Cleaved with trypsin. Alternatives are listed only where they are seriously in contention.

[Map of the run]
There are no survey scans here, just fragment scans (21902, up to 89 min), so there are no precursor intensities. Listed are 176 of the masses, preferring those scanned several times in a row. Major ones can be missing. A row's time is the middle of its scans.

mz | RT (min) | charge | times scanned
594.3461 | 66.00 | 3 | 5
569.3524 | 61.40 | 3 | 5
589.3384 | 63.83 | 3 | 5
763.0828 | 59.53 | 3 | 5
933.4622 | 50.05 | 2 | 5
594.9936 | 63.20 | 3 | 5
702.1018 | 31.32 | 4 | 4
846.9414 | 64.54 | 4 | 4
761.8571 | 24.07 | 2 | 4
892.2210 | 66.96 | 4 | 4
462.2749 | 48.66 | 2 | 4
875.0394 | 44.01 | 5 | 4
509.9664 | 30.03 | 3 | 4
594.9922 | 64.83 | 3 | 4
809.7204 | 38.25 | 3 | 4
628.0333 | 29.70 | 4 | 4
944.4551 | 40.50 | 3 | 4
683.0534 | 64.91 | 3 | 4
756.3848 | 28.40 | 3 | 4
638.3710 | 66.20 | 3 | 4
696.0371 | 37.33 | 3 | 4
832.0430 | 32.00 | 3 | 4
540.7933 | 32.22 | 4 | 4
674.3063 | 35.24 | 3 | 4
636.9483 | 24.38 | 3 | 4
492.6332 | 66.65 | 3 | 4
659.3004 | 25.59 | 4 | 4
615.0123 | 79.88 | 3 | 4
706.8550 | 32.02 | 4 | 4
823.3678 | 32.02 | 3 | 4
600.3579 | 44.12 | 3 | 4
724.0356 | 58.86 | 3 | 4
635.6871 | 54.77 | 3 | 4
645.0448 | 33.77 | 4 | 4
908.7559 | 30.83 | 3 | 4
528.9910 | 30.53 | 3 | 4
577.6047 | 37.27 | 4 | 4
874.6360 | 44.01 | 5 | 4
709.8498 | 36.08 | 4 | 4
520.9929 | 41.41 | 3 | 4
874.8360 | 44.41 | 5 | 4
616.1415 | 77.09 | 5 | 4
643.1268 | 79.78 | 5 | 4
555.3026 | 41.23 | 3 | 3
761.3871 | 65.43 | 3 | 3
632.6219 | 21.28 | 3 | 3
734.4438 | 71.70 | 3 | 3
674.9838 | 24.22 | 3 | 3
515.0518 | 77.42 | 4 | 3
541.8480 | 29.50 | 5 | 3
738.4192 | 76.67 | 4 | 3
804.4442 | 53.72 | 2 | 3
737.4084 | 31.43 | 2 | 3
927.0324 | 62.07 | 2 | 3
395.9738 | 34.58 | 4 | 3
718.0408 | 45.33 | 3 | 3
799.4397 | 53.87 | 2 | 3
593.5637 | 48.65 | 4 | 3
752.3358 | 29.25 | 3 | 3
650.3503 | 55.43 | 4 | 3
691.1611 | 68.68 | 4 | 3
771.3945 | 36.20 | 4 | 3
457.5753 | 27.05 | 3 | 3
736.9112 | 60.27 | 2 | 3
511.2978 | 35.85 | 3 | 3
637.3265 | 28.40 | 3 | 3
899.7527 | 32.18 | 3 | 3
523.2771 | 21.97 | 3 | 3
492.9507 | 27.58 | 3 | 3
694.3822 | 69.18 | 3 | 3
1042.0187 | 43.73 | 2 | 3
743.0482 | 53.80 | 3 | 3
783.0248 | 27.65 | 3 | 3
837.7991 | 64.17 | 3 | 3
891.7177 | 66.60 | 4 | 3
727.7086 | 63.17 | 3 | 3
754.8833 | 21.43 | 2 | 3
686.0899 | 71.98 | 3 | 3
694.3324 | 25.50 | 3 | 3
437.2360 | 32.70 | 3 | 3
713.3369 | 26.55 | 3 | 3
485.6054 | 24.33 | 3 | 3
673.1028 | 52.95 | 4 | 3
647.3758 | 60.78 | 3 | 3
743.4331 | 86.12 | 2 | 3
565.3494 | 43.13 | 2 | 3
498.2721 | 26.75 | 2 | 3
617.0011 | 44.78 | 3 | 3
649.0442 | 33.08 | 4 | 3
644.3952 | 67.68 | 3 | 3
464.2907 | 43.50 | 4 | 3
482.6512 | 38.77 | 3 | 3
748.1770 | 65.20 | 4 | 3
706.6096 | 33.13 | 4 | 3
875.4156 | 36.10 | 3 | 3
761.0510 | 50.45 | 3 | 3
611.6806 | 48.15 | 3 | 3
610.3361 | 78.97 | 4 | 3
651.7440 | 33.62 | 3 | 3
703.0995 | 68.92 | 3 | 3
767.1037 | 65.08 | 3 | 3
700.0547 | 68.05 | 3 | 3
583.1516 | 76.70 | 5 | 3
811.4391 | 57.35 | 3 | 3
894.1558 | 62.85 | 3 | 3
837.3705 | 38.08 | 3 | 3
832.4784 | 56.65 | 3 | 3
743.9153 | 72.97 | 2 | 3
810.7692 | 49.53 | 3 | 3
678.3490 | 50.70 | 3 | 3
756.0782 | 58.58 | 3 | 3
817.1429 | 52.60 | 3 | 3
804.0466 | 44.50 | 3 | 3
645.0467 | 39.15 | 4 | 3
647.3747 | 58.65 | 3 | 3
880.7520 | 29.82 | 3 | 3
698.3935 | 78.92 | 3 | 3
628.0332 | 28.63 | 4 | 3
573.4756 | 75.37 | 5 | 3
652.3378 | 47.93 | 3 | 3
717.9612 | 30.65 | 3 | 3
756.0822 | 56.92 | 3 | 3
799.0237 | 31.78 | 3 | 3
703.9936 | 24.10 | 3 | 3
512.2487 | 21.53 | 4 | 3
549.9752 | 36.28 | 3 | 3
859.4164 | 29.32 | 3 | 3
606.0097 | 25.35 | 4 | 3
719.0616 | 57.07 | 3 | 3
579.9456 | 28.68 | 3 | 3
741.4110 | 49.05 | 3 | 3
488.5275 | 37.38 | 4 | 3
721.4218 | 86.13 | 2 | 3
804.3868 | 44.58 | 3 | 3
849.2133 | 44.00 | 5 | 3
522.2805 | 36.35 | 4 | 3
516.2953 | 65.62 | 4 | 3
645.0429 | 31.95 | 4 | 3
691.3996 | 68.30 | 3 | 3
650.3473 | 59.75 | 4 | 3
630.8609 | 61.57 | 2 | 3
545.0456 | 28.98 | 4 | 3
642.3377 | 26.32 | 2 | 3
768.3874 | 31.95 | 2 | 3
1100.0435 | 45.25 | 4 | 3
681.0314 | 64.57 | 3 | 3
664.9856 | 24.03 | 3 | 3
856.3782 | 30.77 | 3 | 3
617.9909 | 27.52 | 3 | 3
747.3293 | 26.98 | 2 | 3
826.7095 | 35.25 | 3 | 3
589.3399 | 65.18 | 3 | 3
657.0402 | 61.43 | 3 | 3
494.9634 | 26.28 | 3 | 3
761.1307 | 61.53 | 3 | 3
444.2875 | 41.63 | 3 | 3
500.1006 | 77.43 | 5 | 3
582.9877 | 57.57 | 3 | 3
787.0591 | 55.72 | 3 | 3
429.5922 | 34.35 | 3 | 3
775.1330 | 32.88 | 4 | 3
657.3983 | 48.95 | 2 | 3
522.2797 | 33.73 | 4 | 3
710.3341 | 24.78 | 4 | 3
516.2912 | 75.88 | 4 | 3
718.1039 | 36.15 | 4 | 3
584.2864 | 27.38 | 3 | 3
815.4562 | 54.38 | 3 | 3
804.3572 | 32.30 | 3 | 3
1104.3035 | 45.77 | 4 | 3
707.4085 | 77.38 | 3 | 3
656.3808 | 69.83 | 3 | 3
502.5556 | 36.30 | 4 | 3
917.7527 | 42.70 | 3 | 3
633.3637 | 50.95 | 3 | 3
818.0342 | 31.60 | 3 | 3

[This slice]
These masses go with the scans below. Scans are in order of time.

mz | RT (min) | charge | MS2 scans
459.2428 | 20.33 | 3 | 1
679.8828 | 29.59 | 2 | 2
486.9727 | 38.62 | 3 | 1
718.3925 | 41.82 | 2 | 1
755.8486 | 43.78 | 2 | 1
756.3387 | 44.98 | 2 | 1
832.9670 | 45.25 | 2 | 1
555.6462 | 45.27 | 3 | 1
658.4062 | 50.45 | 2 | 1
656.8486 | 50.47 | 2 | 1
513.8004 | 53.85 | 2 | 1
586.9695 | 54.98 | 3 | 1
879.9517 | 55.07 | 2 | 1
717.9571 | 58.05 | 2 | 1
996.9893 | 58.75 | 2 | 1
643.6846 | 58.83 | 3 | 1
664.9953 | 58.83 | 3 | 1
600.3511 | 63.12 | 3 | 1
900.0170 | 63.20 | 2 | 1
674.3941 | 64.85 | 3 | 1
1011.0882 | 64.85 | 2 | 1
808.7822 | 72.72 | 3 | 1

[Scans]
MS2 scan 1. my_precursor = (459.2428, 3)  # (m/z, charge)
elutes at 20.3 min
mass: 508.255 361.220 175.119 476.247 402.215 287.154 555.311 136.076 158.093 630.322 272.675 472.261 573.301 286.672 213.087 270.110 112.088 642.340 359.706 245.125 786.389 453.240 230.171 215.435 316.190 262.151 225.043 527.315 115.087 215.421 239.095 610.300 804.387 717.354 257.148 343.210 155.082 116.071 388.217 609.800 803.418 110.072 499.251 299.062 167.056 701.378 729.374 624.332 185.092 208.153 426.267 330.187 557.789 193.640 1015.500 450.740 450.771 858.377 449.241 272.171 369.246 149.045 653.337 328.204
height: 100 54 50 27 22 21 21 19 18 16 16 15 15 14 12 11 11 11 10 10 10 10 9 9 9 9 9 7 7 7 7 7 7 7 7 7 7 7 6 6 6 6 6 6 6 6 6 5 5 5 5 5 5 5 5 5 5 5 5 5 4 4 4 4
Likeliest peptide: [TMT6plex]-RGESSGPDVSR
Certainty: very high, 99%
Explained peaks:
| m/z | ion |
|---|---|
| 112.088 | R-NH3 immonium |
| 155.082 | internal GP |
| 158.093 | y1-NH3 |
| 175.119 | y1 |
| 185.092 | internal PD-CO |
| 193.640 | b1++ |
| 213.087 | internal PD |
| 230.171 | whole tag |
| 245.125 | y2-NH3 |
| 262.151 | y2 |
| 270.110 | internal GPD |
| 286.672 | b3++ |
| 287.154 | y5++ |
| 330.187 | b4++ |
| 343.210 | y3-H2O |
| 361.220 | y3 |
| 402.215 | b6++ |
| 426.267 | b2-NH3 |
| 450.740 | b7++ |
| 453.240 | precursor-H2O+++ |
| 476.247 | y4 |
| 499.251 | b8-H2O++ |
| 508.255 | b8++ |
| 555.311 | b3-NH3 |
| 557.789 | b9++ |
| 573.301 | y5 |
| 630.322 | y6 |
| 642.340 | b4-NH3 |
| 717.354 | y7 |
| 729.374 | b5-NH3 |
| 786.389 | b6-NH3 |
| 803.418 | b6 |
| 804.387 | y8 |
| 1015.500 | b8 |

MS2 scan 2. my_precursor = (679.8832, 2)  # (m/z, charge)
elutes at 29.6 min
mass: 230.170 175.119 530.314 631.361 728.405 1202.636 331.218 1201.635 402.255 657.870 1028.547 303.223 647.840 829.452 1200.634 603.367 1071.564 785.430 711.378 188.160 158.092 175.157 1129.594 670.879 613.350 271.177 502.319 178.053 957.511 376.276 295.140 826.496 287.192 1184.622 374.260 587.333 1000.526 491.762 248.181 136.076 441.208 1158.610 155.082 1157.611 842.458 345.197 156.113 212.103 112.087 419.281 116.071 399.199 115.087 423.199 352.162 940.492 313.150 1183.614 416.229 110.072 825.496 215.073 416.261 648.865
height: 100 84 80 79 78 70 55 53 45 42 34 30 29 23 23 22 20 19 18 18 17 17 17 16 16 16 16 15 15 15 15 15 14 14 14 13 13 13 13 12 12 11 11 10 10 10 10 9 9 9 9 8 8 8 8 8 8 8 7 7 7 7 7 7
Likeliest peptide: [TMT6plex]-TAQTPGGTGALR
Certainty: very high, 99%
Explained peaks:
| m/z | ion |
|---|---|
| 112.087 | R-NH3 immonium |
| 155.082 | internal PG |
| 158.092 | y1-NH3 |
| 175.119 | y1 |
| 212.103 | internal PGG |
| 230.170 | whole tag |
| 271.177 | y2-NH3 |
| 303.223 | a1 |
| 313.150 | internal TPGG |
| 331.218 | b1 |
| 374.260 | a2 |
| 402.255 | b2 |
| 416.261 | y4 |
| 441.208 | internal PGGTGA |
| 502.319 | a3 |
| 530.314 | b3 |
| 603.367 | a4 |
| 613.350 | b4-H2O |
| 631.361 | b4 |
| 670.879 | precursor-H2O++ |
| 785.430 | b6 |
| 829.452 | y9 |
| 842.458 | b7 |
| 940.492 | y10-NH3 |
| 957.511 | y10 |
| 1000.526 | b9 |
| 1028.547 | y11 |
| 1071.564 | b10 |

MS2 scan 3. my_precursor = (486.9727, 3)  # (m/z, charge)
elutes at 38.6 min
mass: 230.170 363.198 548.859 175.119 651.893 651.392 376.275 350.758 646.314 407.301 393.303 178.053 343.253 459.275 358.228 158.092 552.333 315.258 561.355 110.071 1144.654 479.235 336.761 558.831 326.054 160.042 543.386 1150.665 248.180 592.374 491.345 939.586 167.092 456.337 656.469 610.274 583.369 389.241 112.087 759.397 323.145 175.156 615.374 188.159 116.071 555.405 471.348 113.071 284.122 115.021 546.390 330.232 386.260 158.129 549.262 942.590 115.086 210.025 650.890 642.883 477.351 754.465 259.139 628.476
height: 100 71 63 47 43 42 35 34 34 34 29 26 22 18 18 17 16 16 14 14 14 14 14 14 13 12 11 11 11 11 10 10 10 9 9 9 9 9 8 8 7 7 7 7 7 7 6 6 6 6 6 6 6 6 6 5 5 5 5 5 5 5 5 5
Likeliest peptide: [TMT6plex]-IK[TMT6plex]LPADSTR
Certainty: very high, 99%
Explained peaks:
| m/z | ion |
|---|---|
| 112.087 | R-NH3 immonium |
| 158.092 | y1-NH3 |
| 175.119 | y1 |
| 230.170 | whole tag |
| 259.139 | y2-NH3 |
| 284.122 | internal PAD |
| 315.258 | a1 |
| 343.253 | b1 |
| 350.758 | b2++ |
| 363.198 | y3 |
| 407.301 | b3++ |
| 491.345 | b5++ |
| 548.859 | b6++ |
| 549.262 | y5 |
| 558.831 | y8++ |
| 583.369 | b7-H2O++ |
| 592.374 | b7++ |
| 646.314 | y6 |
| 759.397 | y7 |

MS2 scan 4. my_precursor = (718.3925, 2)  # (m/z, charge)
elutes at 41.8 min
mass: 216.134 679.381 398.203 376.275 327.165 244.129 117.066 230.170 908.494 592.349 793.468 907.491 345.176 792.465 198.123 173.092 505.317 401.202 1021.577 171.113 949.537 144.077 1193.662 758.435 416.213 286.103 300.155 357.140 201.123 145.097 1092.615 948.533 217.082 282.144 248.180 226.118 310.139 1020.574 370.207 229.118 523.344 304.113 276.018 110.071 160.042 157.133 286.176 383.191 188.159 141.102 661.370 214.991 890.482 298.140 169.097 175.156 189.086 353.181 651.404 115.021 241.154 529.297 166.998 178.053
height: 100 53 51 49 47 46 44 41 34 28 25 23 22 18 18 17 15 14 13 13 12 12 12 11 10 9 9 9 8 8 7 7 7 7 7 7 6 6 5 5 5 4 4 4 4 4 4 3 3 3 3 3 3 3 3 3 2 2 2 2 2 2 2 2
Likeliest peptide: SESAIPAEQFK[TMT6plex]
Certainty: low, 40%
Explained peaks:
| m/z | ion |
|---|---|
| 189.086 | a2 |
| 217.082 | b2 |
| 230.170 | whole tag |
| 286.103 | b3-H2O |
| 304.113 | b3 |
| 357.140 | b4-H2O |
| 376.275 | y1 |
| 523.344 | y2 |
| 651.404 | y3 |
| 948.533 | y6 |

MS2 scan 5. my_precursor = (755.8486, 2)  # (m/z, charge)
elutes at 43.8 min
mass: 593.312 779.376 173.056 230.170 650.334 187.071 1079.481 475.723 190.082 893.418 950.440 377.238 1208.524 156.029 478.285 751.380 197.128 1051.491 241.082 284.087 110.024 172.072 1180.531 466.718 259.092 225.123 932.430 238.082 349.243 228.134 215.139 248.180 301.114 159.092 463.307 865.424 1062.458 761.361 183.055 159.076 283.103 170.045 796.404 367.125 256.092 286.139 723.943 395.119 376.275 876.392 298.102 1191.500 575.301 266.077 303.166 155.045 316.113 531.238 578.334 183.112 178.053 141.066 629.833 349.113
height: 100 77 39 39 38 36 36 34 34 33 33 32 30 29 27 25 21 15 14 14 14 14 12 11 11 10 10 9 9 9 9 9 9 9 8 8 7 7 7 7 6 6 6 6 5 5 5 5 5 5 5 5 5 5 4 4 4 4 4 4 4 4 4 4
Likeliest peptide: [TMT6plex]-FTDGENGEEING
Certainty: very high, 99%
Explained peaks:
| m/z | ion |
|---|---|
| 159.076 | internal GE-CO |
| 172.072 | y2-H2O |
| 173.056 | y2-NH3 |
| 187.071 | internal GE |
| 190.082 | y2 |
| 228.134 | internal IN |
| 230.170 | whole tag |
| 241.082 | internal EE-H2O |
| 259.092 | internal EE |
| 283.103 | internal GEN-H2O |
| 286.139 | y3-NH3 |
| 298.102 | internal GEE-H2O |
| 301.114 | internal GEN |
| 303.166 | y3 |
| 316.113 | internal GEE |
| 349.243 | a1 |
| 377.238 | b1 |
| 478.285 | b2 |
| 575.301 | b3-H2O |
| 593.312 | b3 |
| 650.334 | b4 |
| 751.380 | a5 |
| 761.361 | b5-H2O |
| 779.376 | b5 |
| 865.424 | a6 |
| 876.392 | b6-NH3 |
| 893.418 | b6 |
| 932.430 | b7-H2O |
| 950.440 | b7 |
| 1051.491 | a8 |
| 1062.458 | b8-NH3 |
| 1079.481 | b8 |
| 1180.531 | a9 |
| 1191.500 | b9-NH3 |
| 1208.524 | b9 |

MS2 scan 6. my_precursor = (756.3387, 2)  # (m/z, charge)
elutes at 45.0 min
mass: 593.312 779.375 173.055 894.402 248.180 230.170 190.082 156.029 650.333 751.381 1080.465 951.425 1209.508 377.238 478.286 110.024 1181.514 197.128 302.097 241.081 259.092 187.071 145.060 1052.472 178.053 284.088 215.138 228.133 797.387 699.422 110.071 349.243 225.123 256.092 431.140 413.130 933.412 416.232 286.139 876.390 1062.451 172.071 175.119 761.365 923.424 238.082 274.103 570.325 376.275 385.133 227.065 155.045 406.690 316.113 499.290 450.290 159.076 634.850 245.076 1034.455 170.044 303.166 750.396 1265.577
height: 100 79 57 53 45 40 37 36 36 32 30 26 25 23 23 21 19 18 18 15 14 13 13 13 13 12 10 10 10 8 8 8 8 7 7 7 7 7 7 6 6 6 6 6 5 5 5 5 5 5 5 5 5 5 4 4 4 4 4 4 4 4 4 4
Compared with scan 5, this peptide measures about 0.98 Da heavier. Recurring here: scan 5's b1, b2, b3, b4, b5, y2 and y3. Shifted by that mass: scan 5's b6 to 894.402, b7 to 951.425, b8 to 1080.465, b9 to 1209.508.
Likeliest peptide: [TMT6plex]-FTDGEN[Deamidated]GEEING
Certainty: very high, 99%
Explained peaks:
| m/z | ion |
|---|---|
| 159.076 | internal GE-CO |
| 172.071 | y2-H2O |
| 173.055 | y2-NH3 |
| 187.071 | internal GE |
| 190.082 | y2 |
| 227.065 | internal EN[Deamidated]-H2O |
| 228.133 | internal IN |
| 230.170 | whole tag |
| 241.081 | internal EE-H2O |
| 245.076 | internal EN[Deamidated] |
| 256.092 | internal TDG-H2O |
| 259.092 | internal EE |
| 274.103 | internal TDG |
| 284.088 | internal DGE-H2O |
| 286.139 | y3-NH3 |
| 302.097 | internal DGE |
| 303.166 | y3 |
| 316.113 | internal GEE |
| 349.243 | a1 |
| 377.238 | b1 |
| 431.140 | internal EN[Deamidated]GE |
| 450.290 | a2 |
| 478.286 | b2 |
| 593.312 | b3 |
| 650.333 | b4 |
| 751.381 | a5 |
| 761.365 | b5-H2O |
| 779.375 | b5 |
| 876.390 | b6-H2O |
| 894.402 | b6 |
| 923.424 | a7 |
| 933.412 | b7-H2O |
| 951.425 | b7 |
| 1052.472 | a8 |
| 1062.451 | b8-H2O |
| 1080.465 | b8 |
| 1181.514 | a9 |
| 1209.508 | b9 |

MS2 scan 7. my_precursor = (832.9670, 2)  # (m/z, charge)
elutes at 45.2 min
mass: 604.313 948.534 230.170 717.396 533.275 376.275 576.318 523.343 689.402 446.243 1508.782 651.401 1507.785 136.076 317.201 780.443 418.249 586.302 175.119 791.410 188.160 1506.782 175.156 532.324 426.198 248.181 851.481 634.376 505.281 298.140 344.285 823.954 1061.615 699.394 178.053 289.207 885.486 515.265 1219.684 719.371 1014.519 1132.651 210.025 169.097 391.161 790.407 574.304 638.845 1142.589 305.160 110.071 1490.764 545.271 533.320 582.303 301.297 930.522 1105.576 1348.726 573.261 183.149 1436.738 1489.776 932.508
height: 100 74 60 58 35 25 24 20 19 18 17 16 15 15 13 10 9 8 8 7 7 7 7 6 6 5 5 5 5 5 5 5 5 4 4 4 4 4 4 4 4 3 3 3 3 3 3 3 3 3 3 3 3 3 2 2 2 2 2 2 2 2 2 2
Likeliest peptide: [TMT6plex]-SESAIPAEQFK[TMT6plex]
Certainty: very high, 99%
Explained peaks:
| m/z | ion |
|---|---|
| 169.097 | internal PA |
| 230.170 | whole tag |
| 289.207 | a1 |
| 298.140 | internal PAE |
| 317.201 | b1 |
| 376.275 | y1 |
| 418.249 | a2 |
| 426.198 | internal PAEQ |
| 446.243 | b2 |
| 505.281 | a3 |
| 515.265 | b3-H2O |
| 523.343 | y2 |
| 533.275 | b3 |
| 573.261 | internal PAEQF |
| 576.318 | a4 |
| 586.302 | b4-H2O |
| 604.313 | b4 |
| 634.376 | y3-NH3 |
| 651.401 | y3 |
| 689.402 | a5 |
| 717.396 | b5 |
| 780.443 | y4 |
| 823.954 | precursor-H2O++ |
| 851.481 | y5 |
| 885.486 | b7 |
| 930.522 | y6-H2O |
| 948.534 | y6 |
| 1014.519 | b8 |
| 1061.615 | y7 |
| 1132.651 | y8 |
| 1142.589 | b9 |
| 1219.684 | y9 |
| 1348.726 | y10 |

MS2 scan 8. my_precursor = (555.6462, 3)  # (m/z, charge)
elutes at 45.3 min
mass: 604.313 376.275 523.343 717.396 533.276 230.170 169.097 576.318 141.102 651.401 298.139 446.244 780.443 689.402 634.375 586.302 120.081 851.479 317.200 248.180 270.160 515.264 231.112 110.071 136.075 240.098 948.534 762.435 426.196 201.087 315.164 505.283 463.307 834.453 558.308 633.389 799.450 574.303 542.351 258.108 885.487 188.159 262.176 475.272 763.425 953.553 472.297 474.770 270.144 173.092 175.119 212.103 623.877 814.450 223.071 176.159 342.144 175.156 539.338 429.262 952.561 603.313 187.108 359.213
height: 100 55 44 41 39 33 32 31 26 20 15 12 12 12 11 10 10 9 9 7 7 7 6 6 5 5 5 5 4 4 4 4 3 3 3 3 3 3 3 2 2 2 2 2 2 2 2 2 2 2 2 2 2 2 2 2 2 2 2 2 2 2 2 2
The same neutral mass as scan 7, in a different charge state and at about the same time. Shared peaks include scan 7's b5, b7, y1, y2, y3, y4, y5 and y6.
Likeliest peptide: [TMT6plex]-SESAIPAEQFK[TMT6plex]
Certainty: very high, 99%
Explained peaks:
| m/z | ion |
|---|---|
| 120.081 | F immonium |
| 141.102 | internal PA-CO |
| 169.097 | internal PA |
| 173.092 | internal AE-CO |
| 201.087 | internal AE |
| 230.170 | whole tag |
| 240.098 | internal EQ-H2O |
| 258.108 | internal EQ |
| 262.176 | y2++ |
| 298.139 | internal PAE |
| 317.200 | b1 |
| 376.275 | y1 |
| 426.196 | internal PAEQ |
| 446.244 | b2 |
| 474.770 | y6++ |
| 475.272 | y6++ 13C |
| 505.283 | a3 |
| 515.264 | b3-H2O |
| 523.343 | y2 |
| 533.276 | b3 |
| 576.318 | a4 |
| 586.302 | b4-H2O |
| 604.313 | b4 |
| 633.389 | y3-H2O |
| 634.375 | y3-NH3 |
| 651.401 | y3 |
| 689.402 | a5 |
| 717.396 | b5 |
| 762.435 | y4-H2O |
| 780.443 | y4 |
| 814.450 | b6 |
| 834.453 | y5-NH3 |
| 851.479 | y5 |
| 885.487 | b7 |
| 948.534 | y6 |

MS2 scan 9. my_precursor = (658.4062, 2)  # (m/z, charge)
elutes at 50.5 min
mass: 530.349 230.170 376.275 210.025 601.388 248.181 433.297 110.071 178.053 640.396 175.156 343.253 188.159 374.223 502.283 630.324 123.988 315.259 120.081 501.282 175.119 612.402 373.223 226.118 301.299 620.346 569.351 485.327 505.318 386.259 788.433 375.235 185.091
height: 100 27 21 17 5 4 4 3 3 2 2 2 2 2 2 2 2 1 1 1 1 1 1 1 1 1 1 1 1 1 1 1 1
Likeliest peptide: unidentified

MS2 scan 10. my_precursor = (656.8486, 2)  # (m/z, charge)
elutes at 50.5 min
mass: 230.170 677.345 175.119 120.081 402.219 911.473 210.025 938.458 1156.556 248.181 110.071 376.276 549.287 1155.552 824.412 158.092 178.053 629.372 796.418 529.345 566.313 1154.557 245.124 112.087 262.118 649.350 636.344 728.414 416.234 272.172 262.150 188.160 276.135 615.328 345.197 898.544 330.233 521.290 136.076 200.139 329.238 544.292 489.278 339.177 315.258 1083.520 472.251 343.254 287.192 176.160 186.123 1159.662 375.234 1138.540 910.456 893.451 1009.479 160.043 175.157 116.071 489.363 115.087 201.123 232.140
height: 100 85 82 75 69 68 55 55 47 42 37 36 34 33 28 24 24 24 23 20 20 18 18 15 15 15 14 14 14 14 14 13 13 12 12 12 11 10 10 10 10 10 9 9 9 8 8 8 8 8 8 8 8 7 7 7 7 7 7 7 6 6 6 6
Likeliest peptide: [TMT6plex]-GDFQFNISR
Certainty: very high, 99%
Explained peaks:
| m/z | ion |
|---|---|
| 112.087 | R-NH3 immonium |
| 120.081 | F immonium |
| 158.092 | y1-NH3 |
| 175.119 | y1 |
| 201.123 | internal IS |
| 230.170 | whole tag |
| 245.124 | y2-NH3 |
| 262.118 | internal FN |
| 262.150 | y2 |
| 276.135 | internal FQ |
| 287.192 | b1 |
| 375.234 | y3 |
| 402.219 | b2 |
| 472.251 | y4-NH3 |
| 489.278 | y4 |
| 521.290 | a3 |
| 549.287 | b3 |
| 636.344 | y5 |
| 649.350 | a4 |
| 677.345 | b4 |
| 796.418 | a5 |
| 824.412 | b5 |
| 910.456 | a6 |
| 911.473 | y7 |
| 938.458 | b6 |
| 1009.479 | y8-NH3 |

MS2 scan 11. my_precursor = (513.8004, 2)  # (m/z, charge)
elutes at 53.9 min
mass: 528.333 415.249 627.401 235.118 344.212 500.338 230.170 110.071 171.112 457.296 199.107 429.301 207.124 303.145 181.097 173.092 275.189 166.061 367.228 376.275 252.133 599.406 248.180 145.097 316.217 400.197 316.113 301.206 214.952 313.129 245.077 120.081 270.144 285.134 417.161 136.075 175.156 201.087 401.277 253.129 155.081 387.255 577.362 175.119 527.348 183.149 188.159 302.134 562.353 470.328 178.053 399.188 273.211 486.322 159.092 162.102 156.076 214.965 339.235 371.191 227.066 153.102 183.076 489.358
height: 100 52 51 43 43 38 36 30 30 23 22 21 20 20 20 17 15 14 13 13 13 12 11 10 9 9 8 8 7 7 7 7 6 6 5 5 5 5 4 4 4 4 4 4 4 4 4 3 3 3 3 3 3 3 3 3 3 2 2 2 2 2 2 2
Likeliest peptide: [TMT6plex]-ANLVPHF
Certainty: moderate, 75%
Explained peaks:
| m/z | ion |
|---|---|
| 110.071 | H immonium |
| 120.081 | F immonium |
| 230.170 | whole tag |
| 273.211 | a1 |
| 285.134 | y2-H2O |
| 301.206 | b1 |
| 303.145 | y2 |
| 387.255 | a2 |
| 400.197 | y3 |
| 415.249 | b2 |
| 500.338 | a3 |
| 528.333 | b3 |
| 599.406 | a4 |
| 627.401 | b4 |

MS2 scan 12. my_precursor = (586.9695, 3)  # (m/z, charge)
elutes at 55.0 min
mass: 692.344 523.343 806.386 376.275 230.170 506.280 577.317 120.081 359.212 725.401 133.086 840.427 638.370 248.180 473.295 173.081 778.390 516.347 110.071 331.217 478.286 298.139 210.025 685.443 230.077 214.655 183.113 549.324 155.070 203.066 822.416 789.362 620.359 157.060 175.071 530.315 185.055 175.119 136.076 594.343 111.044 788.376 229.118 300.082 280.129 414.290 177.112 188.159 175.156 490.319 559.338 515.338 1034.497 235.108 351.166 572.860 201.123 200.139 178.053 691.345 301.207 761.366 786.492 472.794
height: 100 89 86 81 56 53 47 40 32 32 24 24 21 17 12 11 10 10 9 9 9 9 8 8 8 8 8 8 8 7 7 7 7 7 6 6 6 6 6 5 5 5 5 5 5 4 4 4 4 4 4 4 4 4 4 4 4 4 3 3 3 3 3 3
Likeliest peptide: [TMT6plex]-EFADNLDSDFK[TMT6plex]
Certainty: very high, 99%
Explained peaks:
| m/z | ion |
|---|---|
| 120.081 | F immonium |
| 175.071 | internal DS-CO |
| 185.055 | internal DS-H2O |
| 201.123 | internal LD-CO |
| 203.066 | internal DS |
| 229.118 | internal LD |
| 230.077 | internal DN |
| 230.170 | whole tag |
| 331.217 | a1 |
| 359.212 | b1 |
| 376.275 | y1 |
| 478.286 | a2 |
| 506.280 | b2 |
| 523.343 | y2 |
| 549.324 | a3 |
| 577.317 | b3 |
| 620.359 | y3-H2O |
| 638.370 | y3 |
| 692.344 | b4 |
| 725.401 | y4 |
| 778.390 | a5 |
| 788.376 | b5-H2O |
| 789.362 | b5-NH3 |
| 806.386 | b5 |
| 822.416 | y5-H2O |
| 840.427 | y5 |
| 1034.497 | b7 |

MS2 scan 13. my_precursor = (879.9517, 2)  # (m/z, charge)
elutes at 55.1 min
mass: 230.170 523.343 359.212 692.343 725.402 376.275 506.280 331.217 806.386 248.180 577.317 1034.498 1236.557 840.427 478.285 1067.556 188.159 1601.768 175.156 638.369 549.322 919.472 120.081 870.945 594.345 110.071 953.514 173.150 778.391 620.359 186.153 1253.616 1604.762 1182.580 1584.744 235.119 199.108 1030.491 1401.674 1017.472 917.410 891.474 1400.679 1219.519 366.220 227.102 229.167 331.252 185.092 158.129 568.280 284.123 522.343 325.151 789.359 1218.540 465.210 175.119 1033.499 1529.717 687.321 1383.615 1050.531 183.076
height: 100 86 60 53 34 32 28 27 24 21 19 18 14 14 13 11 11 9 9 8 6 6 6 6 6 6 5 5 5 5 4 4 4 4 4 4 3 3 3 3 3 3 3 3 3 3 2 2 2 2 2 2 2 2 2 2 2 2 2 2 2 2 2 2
Same neutral mass as scan 12, at another charge and at about the same time. The peaks in common include that scan's b4, b5, b7, y1, y2, y3, y4 and y5.
Likeliest peptide: [TMT6plex]-EFADNLDSDFK[TMT6plex]
Certainty: very high, 99%
Explained peaks:
| m/z | ion |
|---|---|
| 120.081 | F immonium |
| 230.170 | whole tag |
| 331.217 | a1 |
| 359.212 | b1 |
| 376.275 | y1 |
| 478.285 | a2 |
| 506.280 | b2 |
| 523.343 | y2 |
| 549.322 | a3 |
| 577.317 | b3 |
| 620.359 | y3-H2O |
| 638.369 | y3 |
| 692.343 | b4 |
| 725.402 | y4 |
| 778.391 | a5 |
| 789.359 | b5-NH3 |
| 806.386 | b5 |
| 840.427 | y5 |
| 870.945 | precursor-H2O++ |
| 891.474 | a6 |
| 919.472 | b6 |
| 953.514 | y6 |
| 1017.472 | b7-NH3 |
| 1034.498 | b7 |
| 1050.531 | y7-NH3 |
| 1067.556 | y7 |
| 1182.580 | y8 |
| 1218.540 | b9-H2O |
| 1219.519 | b9-NH3 |
| 1236.557 | b9 |
| 1253.616 | y9 |
| 1383.615 | b10 |
| 1400.679 | y10 |
| 1401.674 | y10 13C |

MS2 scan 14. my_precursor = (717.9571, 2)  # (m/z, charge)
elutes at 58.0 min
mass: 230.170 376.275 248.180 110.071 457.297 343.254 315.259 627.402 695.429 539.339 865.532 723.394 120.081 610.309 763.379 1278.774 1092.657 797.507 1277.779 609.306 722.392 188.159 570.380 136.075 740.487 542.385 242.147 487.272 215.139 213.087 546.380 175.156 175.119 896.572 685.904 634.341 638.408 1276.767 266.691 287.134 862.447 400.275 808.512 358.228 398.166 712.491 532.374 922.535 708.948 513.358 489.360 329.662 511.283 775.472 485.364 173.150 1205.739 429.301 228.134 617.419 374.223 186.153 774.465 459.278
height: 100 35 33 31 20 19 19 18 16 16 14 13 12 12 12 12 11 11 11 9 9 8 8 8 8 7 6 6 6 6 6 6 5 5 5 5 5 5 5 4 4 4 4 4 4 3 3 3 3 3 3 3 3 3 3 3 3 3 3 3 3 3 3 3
Likeliest peptide: [TMT6plex]-INLGIGVYK[TMT6plex]
Certainty: very high, 99%
Explained peaks:
| m/z | ion |
|---|---|
| 136.075 | Y immonium |
| 228.134 | internal GIG |
| 230.170 | whole tag |
| 315.259 | a1 |
| 343.254 | b1 |
| 376.275 | y1 |
| 429.301 | a2 |
| 457.297 | b2 |
| 539.339 | y2 |
| 542.385 | a3 |
| 570.380 | b3 |
| 627.402 | b4 |
| 638.408 | y3 |
| 695.429 | y4 |
| 708.948 | precursor-H2O++ |
| 712.491 | a5 |
| 740.487 | b5 |
| 797.507 | b6 |
| 808.512 | y5 |
| 865.532 | y6 |
| 896.572 | b7 |
| 1092.657 | y8 |

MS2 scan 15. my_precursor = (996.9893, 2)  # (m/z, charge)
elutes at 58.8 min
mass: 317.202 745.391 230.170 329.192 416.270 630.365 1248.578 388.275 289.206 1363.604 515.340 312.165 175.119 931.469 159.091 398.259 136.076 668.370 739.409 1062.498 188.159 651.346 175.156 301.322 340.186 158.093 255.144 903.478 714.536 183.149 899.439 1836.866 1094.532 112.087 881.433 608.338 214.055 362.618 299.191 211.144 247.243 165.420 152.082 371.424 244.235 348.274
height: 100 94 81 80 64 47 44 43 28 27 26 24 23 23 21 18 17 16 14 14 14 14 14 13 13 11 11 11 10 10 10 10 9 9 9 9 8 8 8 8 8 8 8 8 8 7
Likeliest peptide: [TMT6plex]-SVVDDWYC[Carbamidomethyl]APLEGPR
Certainty: very high, 99%
Explained peaks:
| m/z | ion |
|---|---|
| 112.087 | R-NH3 immonium |
| 136.076 | Y immonium |
| 158.093 | y1-NH3 |
| 159.091 | W immonium |
| 175.119 | y1 |
| 183.149 | internal PL-CO |
| 211.144 | internal PL |
| 230.170 | whole tag |
| 255.144 | y2-NH3 |
| 289.206 | a1 |
| 312.165 | y3-NH3 |
| 317.202 | b1 |
| 329.192 | y3 |
| 340.186 | internal PLE |
| 388.275 | a2 |
| 398.259 | b2-H2O |
| 416.270 | b2 |
| 515.340 | b3 |
| 630.365 | b4 |
| 651.346 | y6-NH3 |
| 668.370 | y6 |
| 739.409 | y7 |
| 745.391 | b5 |
| 881.433 | y8-H2O |
| 899.439 | y8 |
| 903.478 | a6 |
| 931.469 | b6 |
| 1062.498 | y9 |
| 1094.532 | b7 |
| 1248.578 | y10 |
| 1363.604 | y11 |

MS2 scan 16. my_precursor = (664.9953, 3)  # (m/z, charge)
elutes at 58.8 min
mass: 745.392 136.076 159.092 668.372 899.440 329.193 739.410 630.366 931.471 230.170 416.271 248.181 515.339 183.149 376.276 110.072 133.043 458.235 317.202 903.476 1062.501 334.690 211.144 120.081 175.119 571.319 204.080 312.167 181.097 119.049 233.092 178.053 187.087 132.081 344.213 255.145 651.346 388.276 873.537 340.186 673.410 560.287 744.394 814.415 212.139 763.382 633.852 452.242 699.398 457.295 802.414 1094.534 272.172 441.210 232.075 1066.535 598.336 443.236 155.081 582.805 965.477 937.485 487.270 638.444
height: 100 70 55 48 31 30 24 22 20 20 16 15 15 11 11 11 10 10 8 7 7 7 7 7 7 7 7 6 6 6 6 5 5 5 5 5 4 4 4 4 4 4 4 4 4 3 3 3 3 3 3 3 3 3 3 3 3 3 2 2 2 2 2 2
Same neutral mass as scan 15, at another charge and at about the same time. The peaks in common include scan 15's b6, b7, y1, y3, y6, y7, y8 and y9.
Likeliest peptide: [TMT6plex]-SVVDDWYC[Carbamidomethyl]APLEGPR
Certainty: very high, 99%
Explained peaks:
| m/z | ion |
|---|---|
| 133.043 | C(cam) immonium |
| 136.076 | Y immonium |
| 155.081 | internal GP |
| 159.092 | W immonium |
| 175.119 | y1 |
| 183.149 | internal PL-CO |
| 204.080 | internal C[Carbamidomethyl]A-CO |
| 211.144 | internal PL |
| 230.170 | whole tag |
| 232.075 | internal C[Carbamidomethyl]A |
| 255.145 | y2-NH3 |
| 272.172 | y2 |
| 312.167 | y3-NH3 |
| 317.202 | b1 |
| 329.193 | y3 |
| 334.690 | y6++ |
| 340.186 | internal PLE |
| 388.276 | a2 |
| 416.271 | b2 |
| 441.210 | y4-NH3 |
| 458.235 | y4 |
| 515.339 | b3 |
| 571.319 | y5 |
| 630.366 | b4 |
| 651.346 | y6-NH3 |
| 668.372 | y6 |
| 739.410 | y7 |
| 745.392 | b5 |
| 899.440 | y8 |
| 903.476 | a6 |
| 931.471 | b6 |
| 1062.501 | y9 |
| 1066.535 | a7 |
| 1094.534 | b7 |

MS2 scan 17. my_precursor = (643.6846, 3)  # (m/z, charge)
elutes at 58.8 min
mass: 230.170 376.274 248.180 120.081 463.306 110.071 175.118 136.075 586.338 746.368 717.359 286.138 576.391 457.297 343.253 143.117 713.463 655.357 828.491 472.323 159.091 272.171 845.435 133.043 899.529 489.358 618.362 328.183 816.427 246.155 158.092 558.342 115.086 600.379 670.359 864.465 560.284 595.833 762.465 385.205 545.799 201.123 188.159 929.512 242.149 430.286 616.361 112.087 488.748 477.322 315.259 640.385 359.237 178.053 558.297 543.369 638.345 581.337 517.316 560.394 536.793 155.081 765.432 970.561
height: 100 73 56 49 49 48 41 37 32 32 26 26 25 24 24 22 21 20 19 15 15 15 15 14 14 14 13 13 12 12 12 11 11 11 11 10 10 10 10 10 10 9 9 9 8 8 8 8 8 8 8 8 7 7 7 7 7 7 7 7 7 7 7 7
Likeliest peptide: [TMT6plex]-INEC[Carbamidomethyl]VNAADLQLLAR
Certainty: very high, 99%
Explained peaks:
| m/z | ion |
|---|---|
| 112.087 | R-NH3 immonium |
| 133.043 | C(cam) immonium |
| 158.092 | y1-NH3 |
| 175.118 | y1 |
| 230.170 | whole tag |
| 246.155 | y2 |
| 315.259 | a1 |
| 343.253 | b1 |
| 359.237 | y3 |
| 457.297 | b2 |
| 472.323 | y4 |
| 558.342 | a3 |
| 586.338 | b3 |
| 600.379 | y5 |
| 713.463 | y6 |
| 746.368 | b4 |
| 828.491 | y7 |
| 845.435 | b5 |
| 899.529 | y8 |
| 970.561 | y9 |
Another precursor seems to contribute: [TMT6plex]-TPSSDVLVFDYTK[TMT6plex] (3+, m/z 644.02): y1 376.274, y2 477.322, y3 640.385, b5 717.359, b6 816.427, b7 929.512

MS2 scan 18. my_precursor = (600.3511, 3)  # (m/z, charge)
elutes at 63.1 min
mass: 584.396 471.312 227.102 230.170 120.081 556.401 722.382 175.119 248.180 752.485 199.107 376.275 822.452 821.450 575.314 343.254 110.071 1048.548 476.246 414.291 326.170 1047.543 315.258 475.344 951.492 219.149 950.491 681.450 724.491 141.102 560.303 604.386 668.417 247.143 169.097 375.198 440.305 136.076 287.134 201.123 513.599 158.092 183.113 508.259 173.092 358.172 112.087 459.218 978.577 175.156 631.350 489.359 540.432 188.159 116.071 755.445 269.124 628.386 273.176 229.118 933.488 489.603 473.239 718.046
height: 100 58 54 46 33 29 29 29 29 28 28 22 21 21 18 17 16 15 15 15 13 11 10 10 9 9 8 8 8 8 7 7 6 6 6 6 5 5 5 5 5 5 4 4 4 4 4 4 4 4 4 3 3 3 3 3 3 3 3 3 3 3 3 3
Likeliest peptide: [TMT6plex]-IAGLPAPEVFVTAER
Certainty: high, 90%
Explained peaks:
| m/z | ion |
|---|---|
| 112.087 | R-NH3 immonium |
| 120.081 | F immonium |
| 141.102 | internal PA-CO |
| 158.092 | y1-NH3 |
| 169.097 | internal PA |
| 173.092 | internal TA |
| 175.119 | y1 |
| 183.113 | internal VT-H2O |
| 199.107 | internal PE-CO |
| 201.123 | internal VT |
| 219.149 | internal VF-CO |
| 227.102 | internal PE |
| 229.118 | internal EV |
| 230.170 | whole tag |
| 247.143 | internal VF |
| 287.134 | y2-NH3 |
| 315.258 | a1 |
| 326.170 | internal PEV |
| 343.254 | b1 |
| 358.172 | y3-NH3 |
| 375.198 | y3 |
| 414.291 | b2 |
| 459.218 | y4-NH3 |
| 471.312 | b3 |
| 473.239 | internal PEVF |
| 476.246 | y4 |
| 556.401 | a4 |
| 575.314 | y5 |
| 584.396 | b4 |
| 681.450 | b5 |
| 722.382 | y6 |
| 724.491 | a6 |
| 752.485 | b6 |
| 821.450 | y7 |
| 822.452 | y7 13C |
| 950.491 | y8 |
| 951.492 | y8 13C |
| 978.577 | b8 |
| 1047.543 | y9 |
| 1048.548 | y9 13C |

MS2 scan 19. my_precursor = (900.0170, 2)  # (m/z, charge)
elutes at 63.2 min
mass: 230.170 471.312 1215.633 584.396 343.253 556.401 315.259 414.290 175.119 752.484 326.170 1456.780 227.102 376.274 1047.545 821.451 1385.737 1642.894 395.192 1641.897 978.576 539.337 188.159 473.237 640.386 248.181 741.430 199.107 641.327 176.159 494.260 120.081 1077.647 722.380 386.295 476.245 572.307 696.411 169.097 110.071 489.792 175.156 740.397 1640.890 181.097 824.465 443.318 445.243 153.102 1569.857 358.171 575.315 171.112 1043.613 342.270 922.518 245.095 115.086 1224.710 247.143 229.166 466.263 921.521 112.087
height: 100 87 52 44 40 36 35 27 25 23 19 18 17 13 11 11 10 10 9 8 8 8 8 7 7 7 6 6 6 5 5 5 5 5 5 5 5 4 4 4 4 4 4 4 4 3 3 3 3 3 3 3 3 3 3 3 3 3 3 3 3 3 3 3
The same neutral mass as scan 18, at another charge and at about the same time. The peaks in common include scan 18's b6, b8, y1, y4, y5, y6, y7 and y9.
Likeliest peptide: [TMT6plex]-IAGLPAPEVFVTAER
Certainty: very high, 99%
Explained peaks:
| m/z | ion |
|---|---|
| 112.087 | R-NH3 immonium |
| 120.081 | F immonium |
| 169.097 | internal PA |
| 171.112 | internal GL |
| 175.119 | y1 |
| 199.107 | internal PE-CO |
| 227.102 | internal PE |
| 230.170 | whole tag |
| 247.143 | internal VF |
| 315.259 | a1 |
| 326.170 | internal PEV |
| 343.253 | b1 |
| 358.171 | y3-NH3 |
| 386.295 | a2 |
| 395.192 | internal PAPE |
| 414.290 | b2 |
| 443.318 | a3 |
| 471.312 | b3 |
| 473.237 | internal PEVF |
| 476.245 | y4 |
| 494.260 | internal PAPEV |
| 556.401 | a4 |
| 572.307 | internal PEVFV |
| 575.315 | y5 |
| 584.396 | b4 |
| 641.327 | internal PAPEVF |
| 722.380 | y6 |
| 752.484 | b6 |
| 821.451 | y7 |
| 978.576 | b8 |
| 1047.545 | y9 |
| 1077.647 | b9 |
| 1215.633 | y11 |
| 1224.710 | b10 |
| 1385.737 | y13 |
| 1456.780 | y14 |

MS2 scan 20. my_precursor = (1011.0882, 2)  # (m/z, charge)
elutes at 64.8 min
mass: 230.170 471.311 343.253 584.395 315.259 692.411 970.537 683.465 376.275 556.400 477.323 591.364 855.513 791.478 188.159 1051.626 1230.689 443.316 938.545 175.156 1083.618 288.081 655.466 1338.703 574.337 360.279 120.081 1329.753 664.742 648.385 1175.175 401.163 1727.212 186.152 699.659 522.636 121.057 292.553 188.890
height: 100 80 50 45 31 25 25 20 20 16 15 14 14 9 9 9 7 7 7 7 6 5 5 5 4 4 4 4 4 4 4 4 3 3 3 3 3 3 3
Likeliest peptide: [TMT6plex]-IQLVGDDLFVTNTK[TMT6plex]
Certainty: very high, 99%
Explained peaks:
| m/z | ion |
|---|---|
| 120.081 | F immonium |
| 230.170 | whole tag |
| 288.081 | internal GDD |
| 315.259 | a1 |
| 343.253 | b1 |
| 376.275 | y1 |
| 401.163 | internal GDDL |
| 443.316 | a2 |
| 471.311 | b2 |
| 477.323 | y2 |
| 556.400 | a3 |
| 574.337 | y3-NH3 |
| 584.395 | b3 |
| 591.364 | y3 |
| 655.466 | a4 |
| 683.465 | b4 |
| 692.411 | y4 |
| 791.478 | y5 |
| 855.513 | b6 |
| 938.545 | y6 |
| 970.537 | b7 |
| 1051.626 | y7 |
| 1083.618 | b8 |
| 1230.689 | b9 |
| 1329.753 | b10 |
| 1338.703 | y10 |

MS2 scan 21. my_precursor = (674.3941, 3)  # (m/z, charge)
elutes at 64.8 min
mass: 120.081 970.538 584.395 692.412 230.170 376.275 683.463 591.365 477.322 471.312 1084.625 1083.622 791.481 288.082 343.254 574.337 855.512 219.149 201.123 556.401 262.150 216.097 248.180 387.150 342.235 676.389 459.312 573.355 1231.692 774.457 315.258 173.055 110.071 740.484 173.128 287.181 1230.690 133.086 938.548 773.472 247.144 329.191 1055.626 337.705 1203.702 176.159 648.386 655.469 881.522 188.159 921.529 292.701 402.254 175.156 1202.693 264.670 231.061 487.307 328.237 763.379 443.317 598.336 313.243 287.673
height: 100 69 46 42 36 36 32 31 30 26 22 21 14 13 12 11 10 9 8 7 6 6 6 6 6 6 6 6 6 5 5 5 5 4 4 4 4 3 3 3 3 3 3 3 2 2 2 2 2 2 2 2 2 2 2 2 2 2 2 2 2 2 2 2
The same neutral mass as scan 20, in a different charge state and at about the same time. Shared peaks include that scan's b8, b9, y1, y2, y3, y4, y5 and y6.
Likeliest peptide: [TMT6plex]-IQLVGDDLFVTNTK[TMT6plex]
Certainty: very high, 99%
Explained peaks:
| m/z | ion |
|---|---|
| 120.081 | F immonium |
| 173.055 | internal GD |
| 173.128 | internal VT-CO |
| 201.123 | internal VT |
| 216.097 | internal TN |
| 219.149 | internal FV-CO |
| 230.170 | whole tag |
| 231.061 | internal DD |
| 247.144 | internal FV |
| 287.181 | y3-H2O++ |
| 287.673 | y3-NH3++ |
| 288.082 | internal GDD |
| 315.258 | a1 |
| 337.705 | y4-H2O++ |
| 343.254 | b1 |
| 376.275 | y1 |
| 387.150 | internal VGDD |
| 443.317 | a2 |
| 459.312 | y2-H2O |
| 471.312 | b2 |
| 477.322 | y2 |
| 556.401 | a3 |
| 573.355 | y3-H2O |
| 574.337 | y3-NH3 |
| 584.395 | b3 |
| 591.365 | y3 |
| 655.469 | a4 |
| 683.463 | b4 |
| 692.412 | y4 |
| 740.484 | b5 |
| 773.472 | y5-H2O |
| 774.457 | y5-NH3 |
| 791.481 | y5 |
| 855.512 | b6 |
| 921.529 | y6-NH3 |
| 938.548 | y6 |
| 970.538 | b7 |
| 1055.626 | a8 |
| 1083.622 | b8 |
| 1084.625 | b8 13C |
| 1202.693 | a9 |
| 1203.702 | a9 13C |
| 1230.690 | b9 |
| 1231.692 | b9 13C |

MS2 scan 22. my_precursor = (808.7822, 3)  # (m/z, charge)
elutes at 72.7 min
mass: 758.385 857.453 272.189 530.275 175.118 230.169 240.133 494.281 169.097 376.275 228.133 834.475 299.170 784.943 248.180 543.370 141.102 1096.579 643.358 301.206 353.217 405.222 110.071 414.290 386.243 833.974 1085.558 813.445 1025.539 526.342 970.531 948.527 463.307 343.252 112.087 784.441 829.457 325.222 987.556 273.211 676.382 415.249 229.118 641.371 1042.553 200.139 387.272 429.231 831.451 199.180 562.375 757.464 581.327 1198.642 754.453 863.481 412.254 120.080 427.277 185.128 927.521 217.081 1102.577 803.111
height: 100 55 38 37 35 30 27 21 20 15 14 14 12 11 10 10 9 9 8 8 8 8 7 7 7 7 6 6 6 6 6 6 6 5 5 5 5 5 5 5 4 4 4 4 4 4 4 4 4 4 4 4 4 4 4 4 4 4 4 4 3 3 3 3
Likeliest peptide: [TMT6plex]-ANDIDVPAALIDSEIDVLRR
Certainty: very high, 99%
Explained peaks:
| m/z | ion |
|---|---|
| 112.087 | R-NH3 immonium |
| 141.102 | internal PA-CO |
| 169.097 | internal PA |
| 175.118 | y1 |
| 185.128 | internal AL |
| 217.081 | internal SE |
| 229.118 | internal DI |
| 230.169 | whole tag |
| 240.133 | internal PAA |
| 272.189 | y4++ |
| 273.211 | a1 |
| 301.206 | b1 |
| 353.217 | internal PAAL |
| 386.243 | y6++ |
| 415.249 | b2 |
| 427.277 | y3-NH3 |
| 429.231 | internal LIDS |
| 494.281 | y8++ |
| 526.342 | y4-NH3 |
| 530.275 | b3 |
| 543.370 | y4 |
| 581.327 | internal PAALID |
| 641.371 | y5-NH3 |
| 643.358 | b4 |
| 754.453 | y6-NH3 |
| 758.385 | b5 |
| 784.441 | y14++ |
| 829.457 | a6 |
| 833.974 | y15++ |
| 857.453 | b6 |
| 970.531 | y8-NH3 |
| 987.556 | y8 |
| 1025.539 | b8 |
| 1085.558 | y9-NH3 |
| 1096.579 | b9 |
| 1102.577 | y9 |
| 1198.642 | y10-NH3 |

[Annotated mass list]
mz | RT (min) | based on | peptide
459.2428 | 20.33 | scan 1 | [TMT6plex]-RGESSGPDVSR
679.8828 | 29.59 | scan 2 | [TMT6plex]-TAQTPGGTGALR
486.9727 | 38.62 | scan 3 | [TMT6plex]-IK[TMT6plex]LPADSTR
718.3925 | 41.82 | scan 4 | SESAIPAEQFK[TMT6plex] (only a guess)
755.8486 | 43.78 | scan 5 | [TMT6plex]-FTDGENGEEING
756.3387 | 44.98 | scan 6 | [TMT6plex]-FTDGEN[Deamidated]GEEING
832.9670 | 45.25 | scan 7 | [TMT6plex]-SESAIPAEQFK[TMT6plex]
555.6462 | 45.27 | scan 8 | [TMT6plex]-SESAIPAEQFK[TMT6plex]
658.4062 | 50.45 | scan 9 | unknown
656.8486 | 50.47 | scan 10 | [TMT6plex]-GDFQFNISR
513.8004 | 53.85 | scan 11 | [TMT6plex]-ANLVPHF (uncertain)
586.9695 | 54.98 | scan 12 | [TMT6plex]-EFADNLDSDFK[TMT6plex]
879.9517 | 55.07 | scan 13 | [TMT6plex]-EFADNLDSDFK[TMT6plex]
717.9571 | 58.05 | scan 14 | [TMT6plex]-INLGIGVYK[TMT6plex]
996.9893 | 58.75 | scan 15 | [TMT6plex]-SVVDDWYC[Carbamidomethyl]APLEGPR
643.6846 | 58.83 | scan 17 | [TMT6plex]-INEC[Carbamidomethyl]VNAADLQLLAR
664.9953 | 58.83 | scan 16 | [TMT6plex]-SVVDDWYC[Carbamidomethyl]APLEGPR
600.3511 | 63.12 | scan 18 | [TMT6plex]-IAGLPAPEVFVTAER
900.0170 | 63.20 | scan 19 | [TMT6plex]-IAGLPAPEVFVTAER
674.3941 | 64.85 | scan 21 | [TMT6plex]-IQLVGDDLFVTNTK[TMT6plex]
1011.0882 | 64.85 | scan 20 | [TMT6plex]-IQLVGDDLFVTNTK[TMT6plex]
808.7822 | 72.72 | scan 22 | [TMT6plex]-ANDIDVPAALIDSEIDVLRR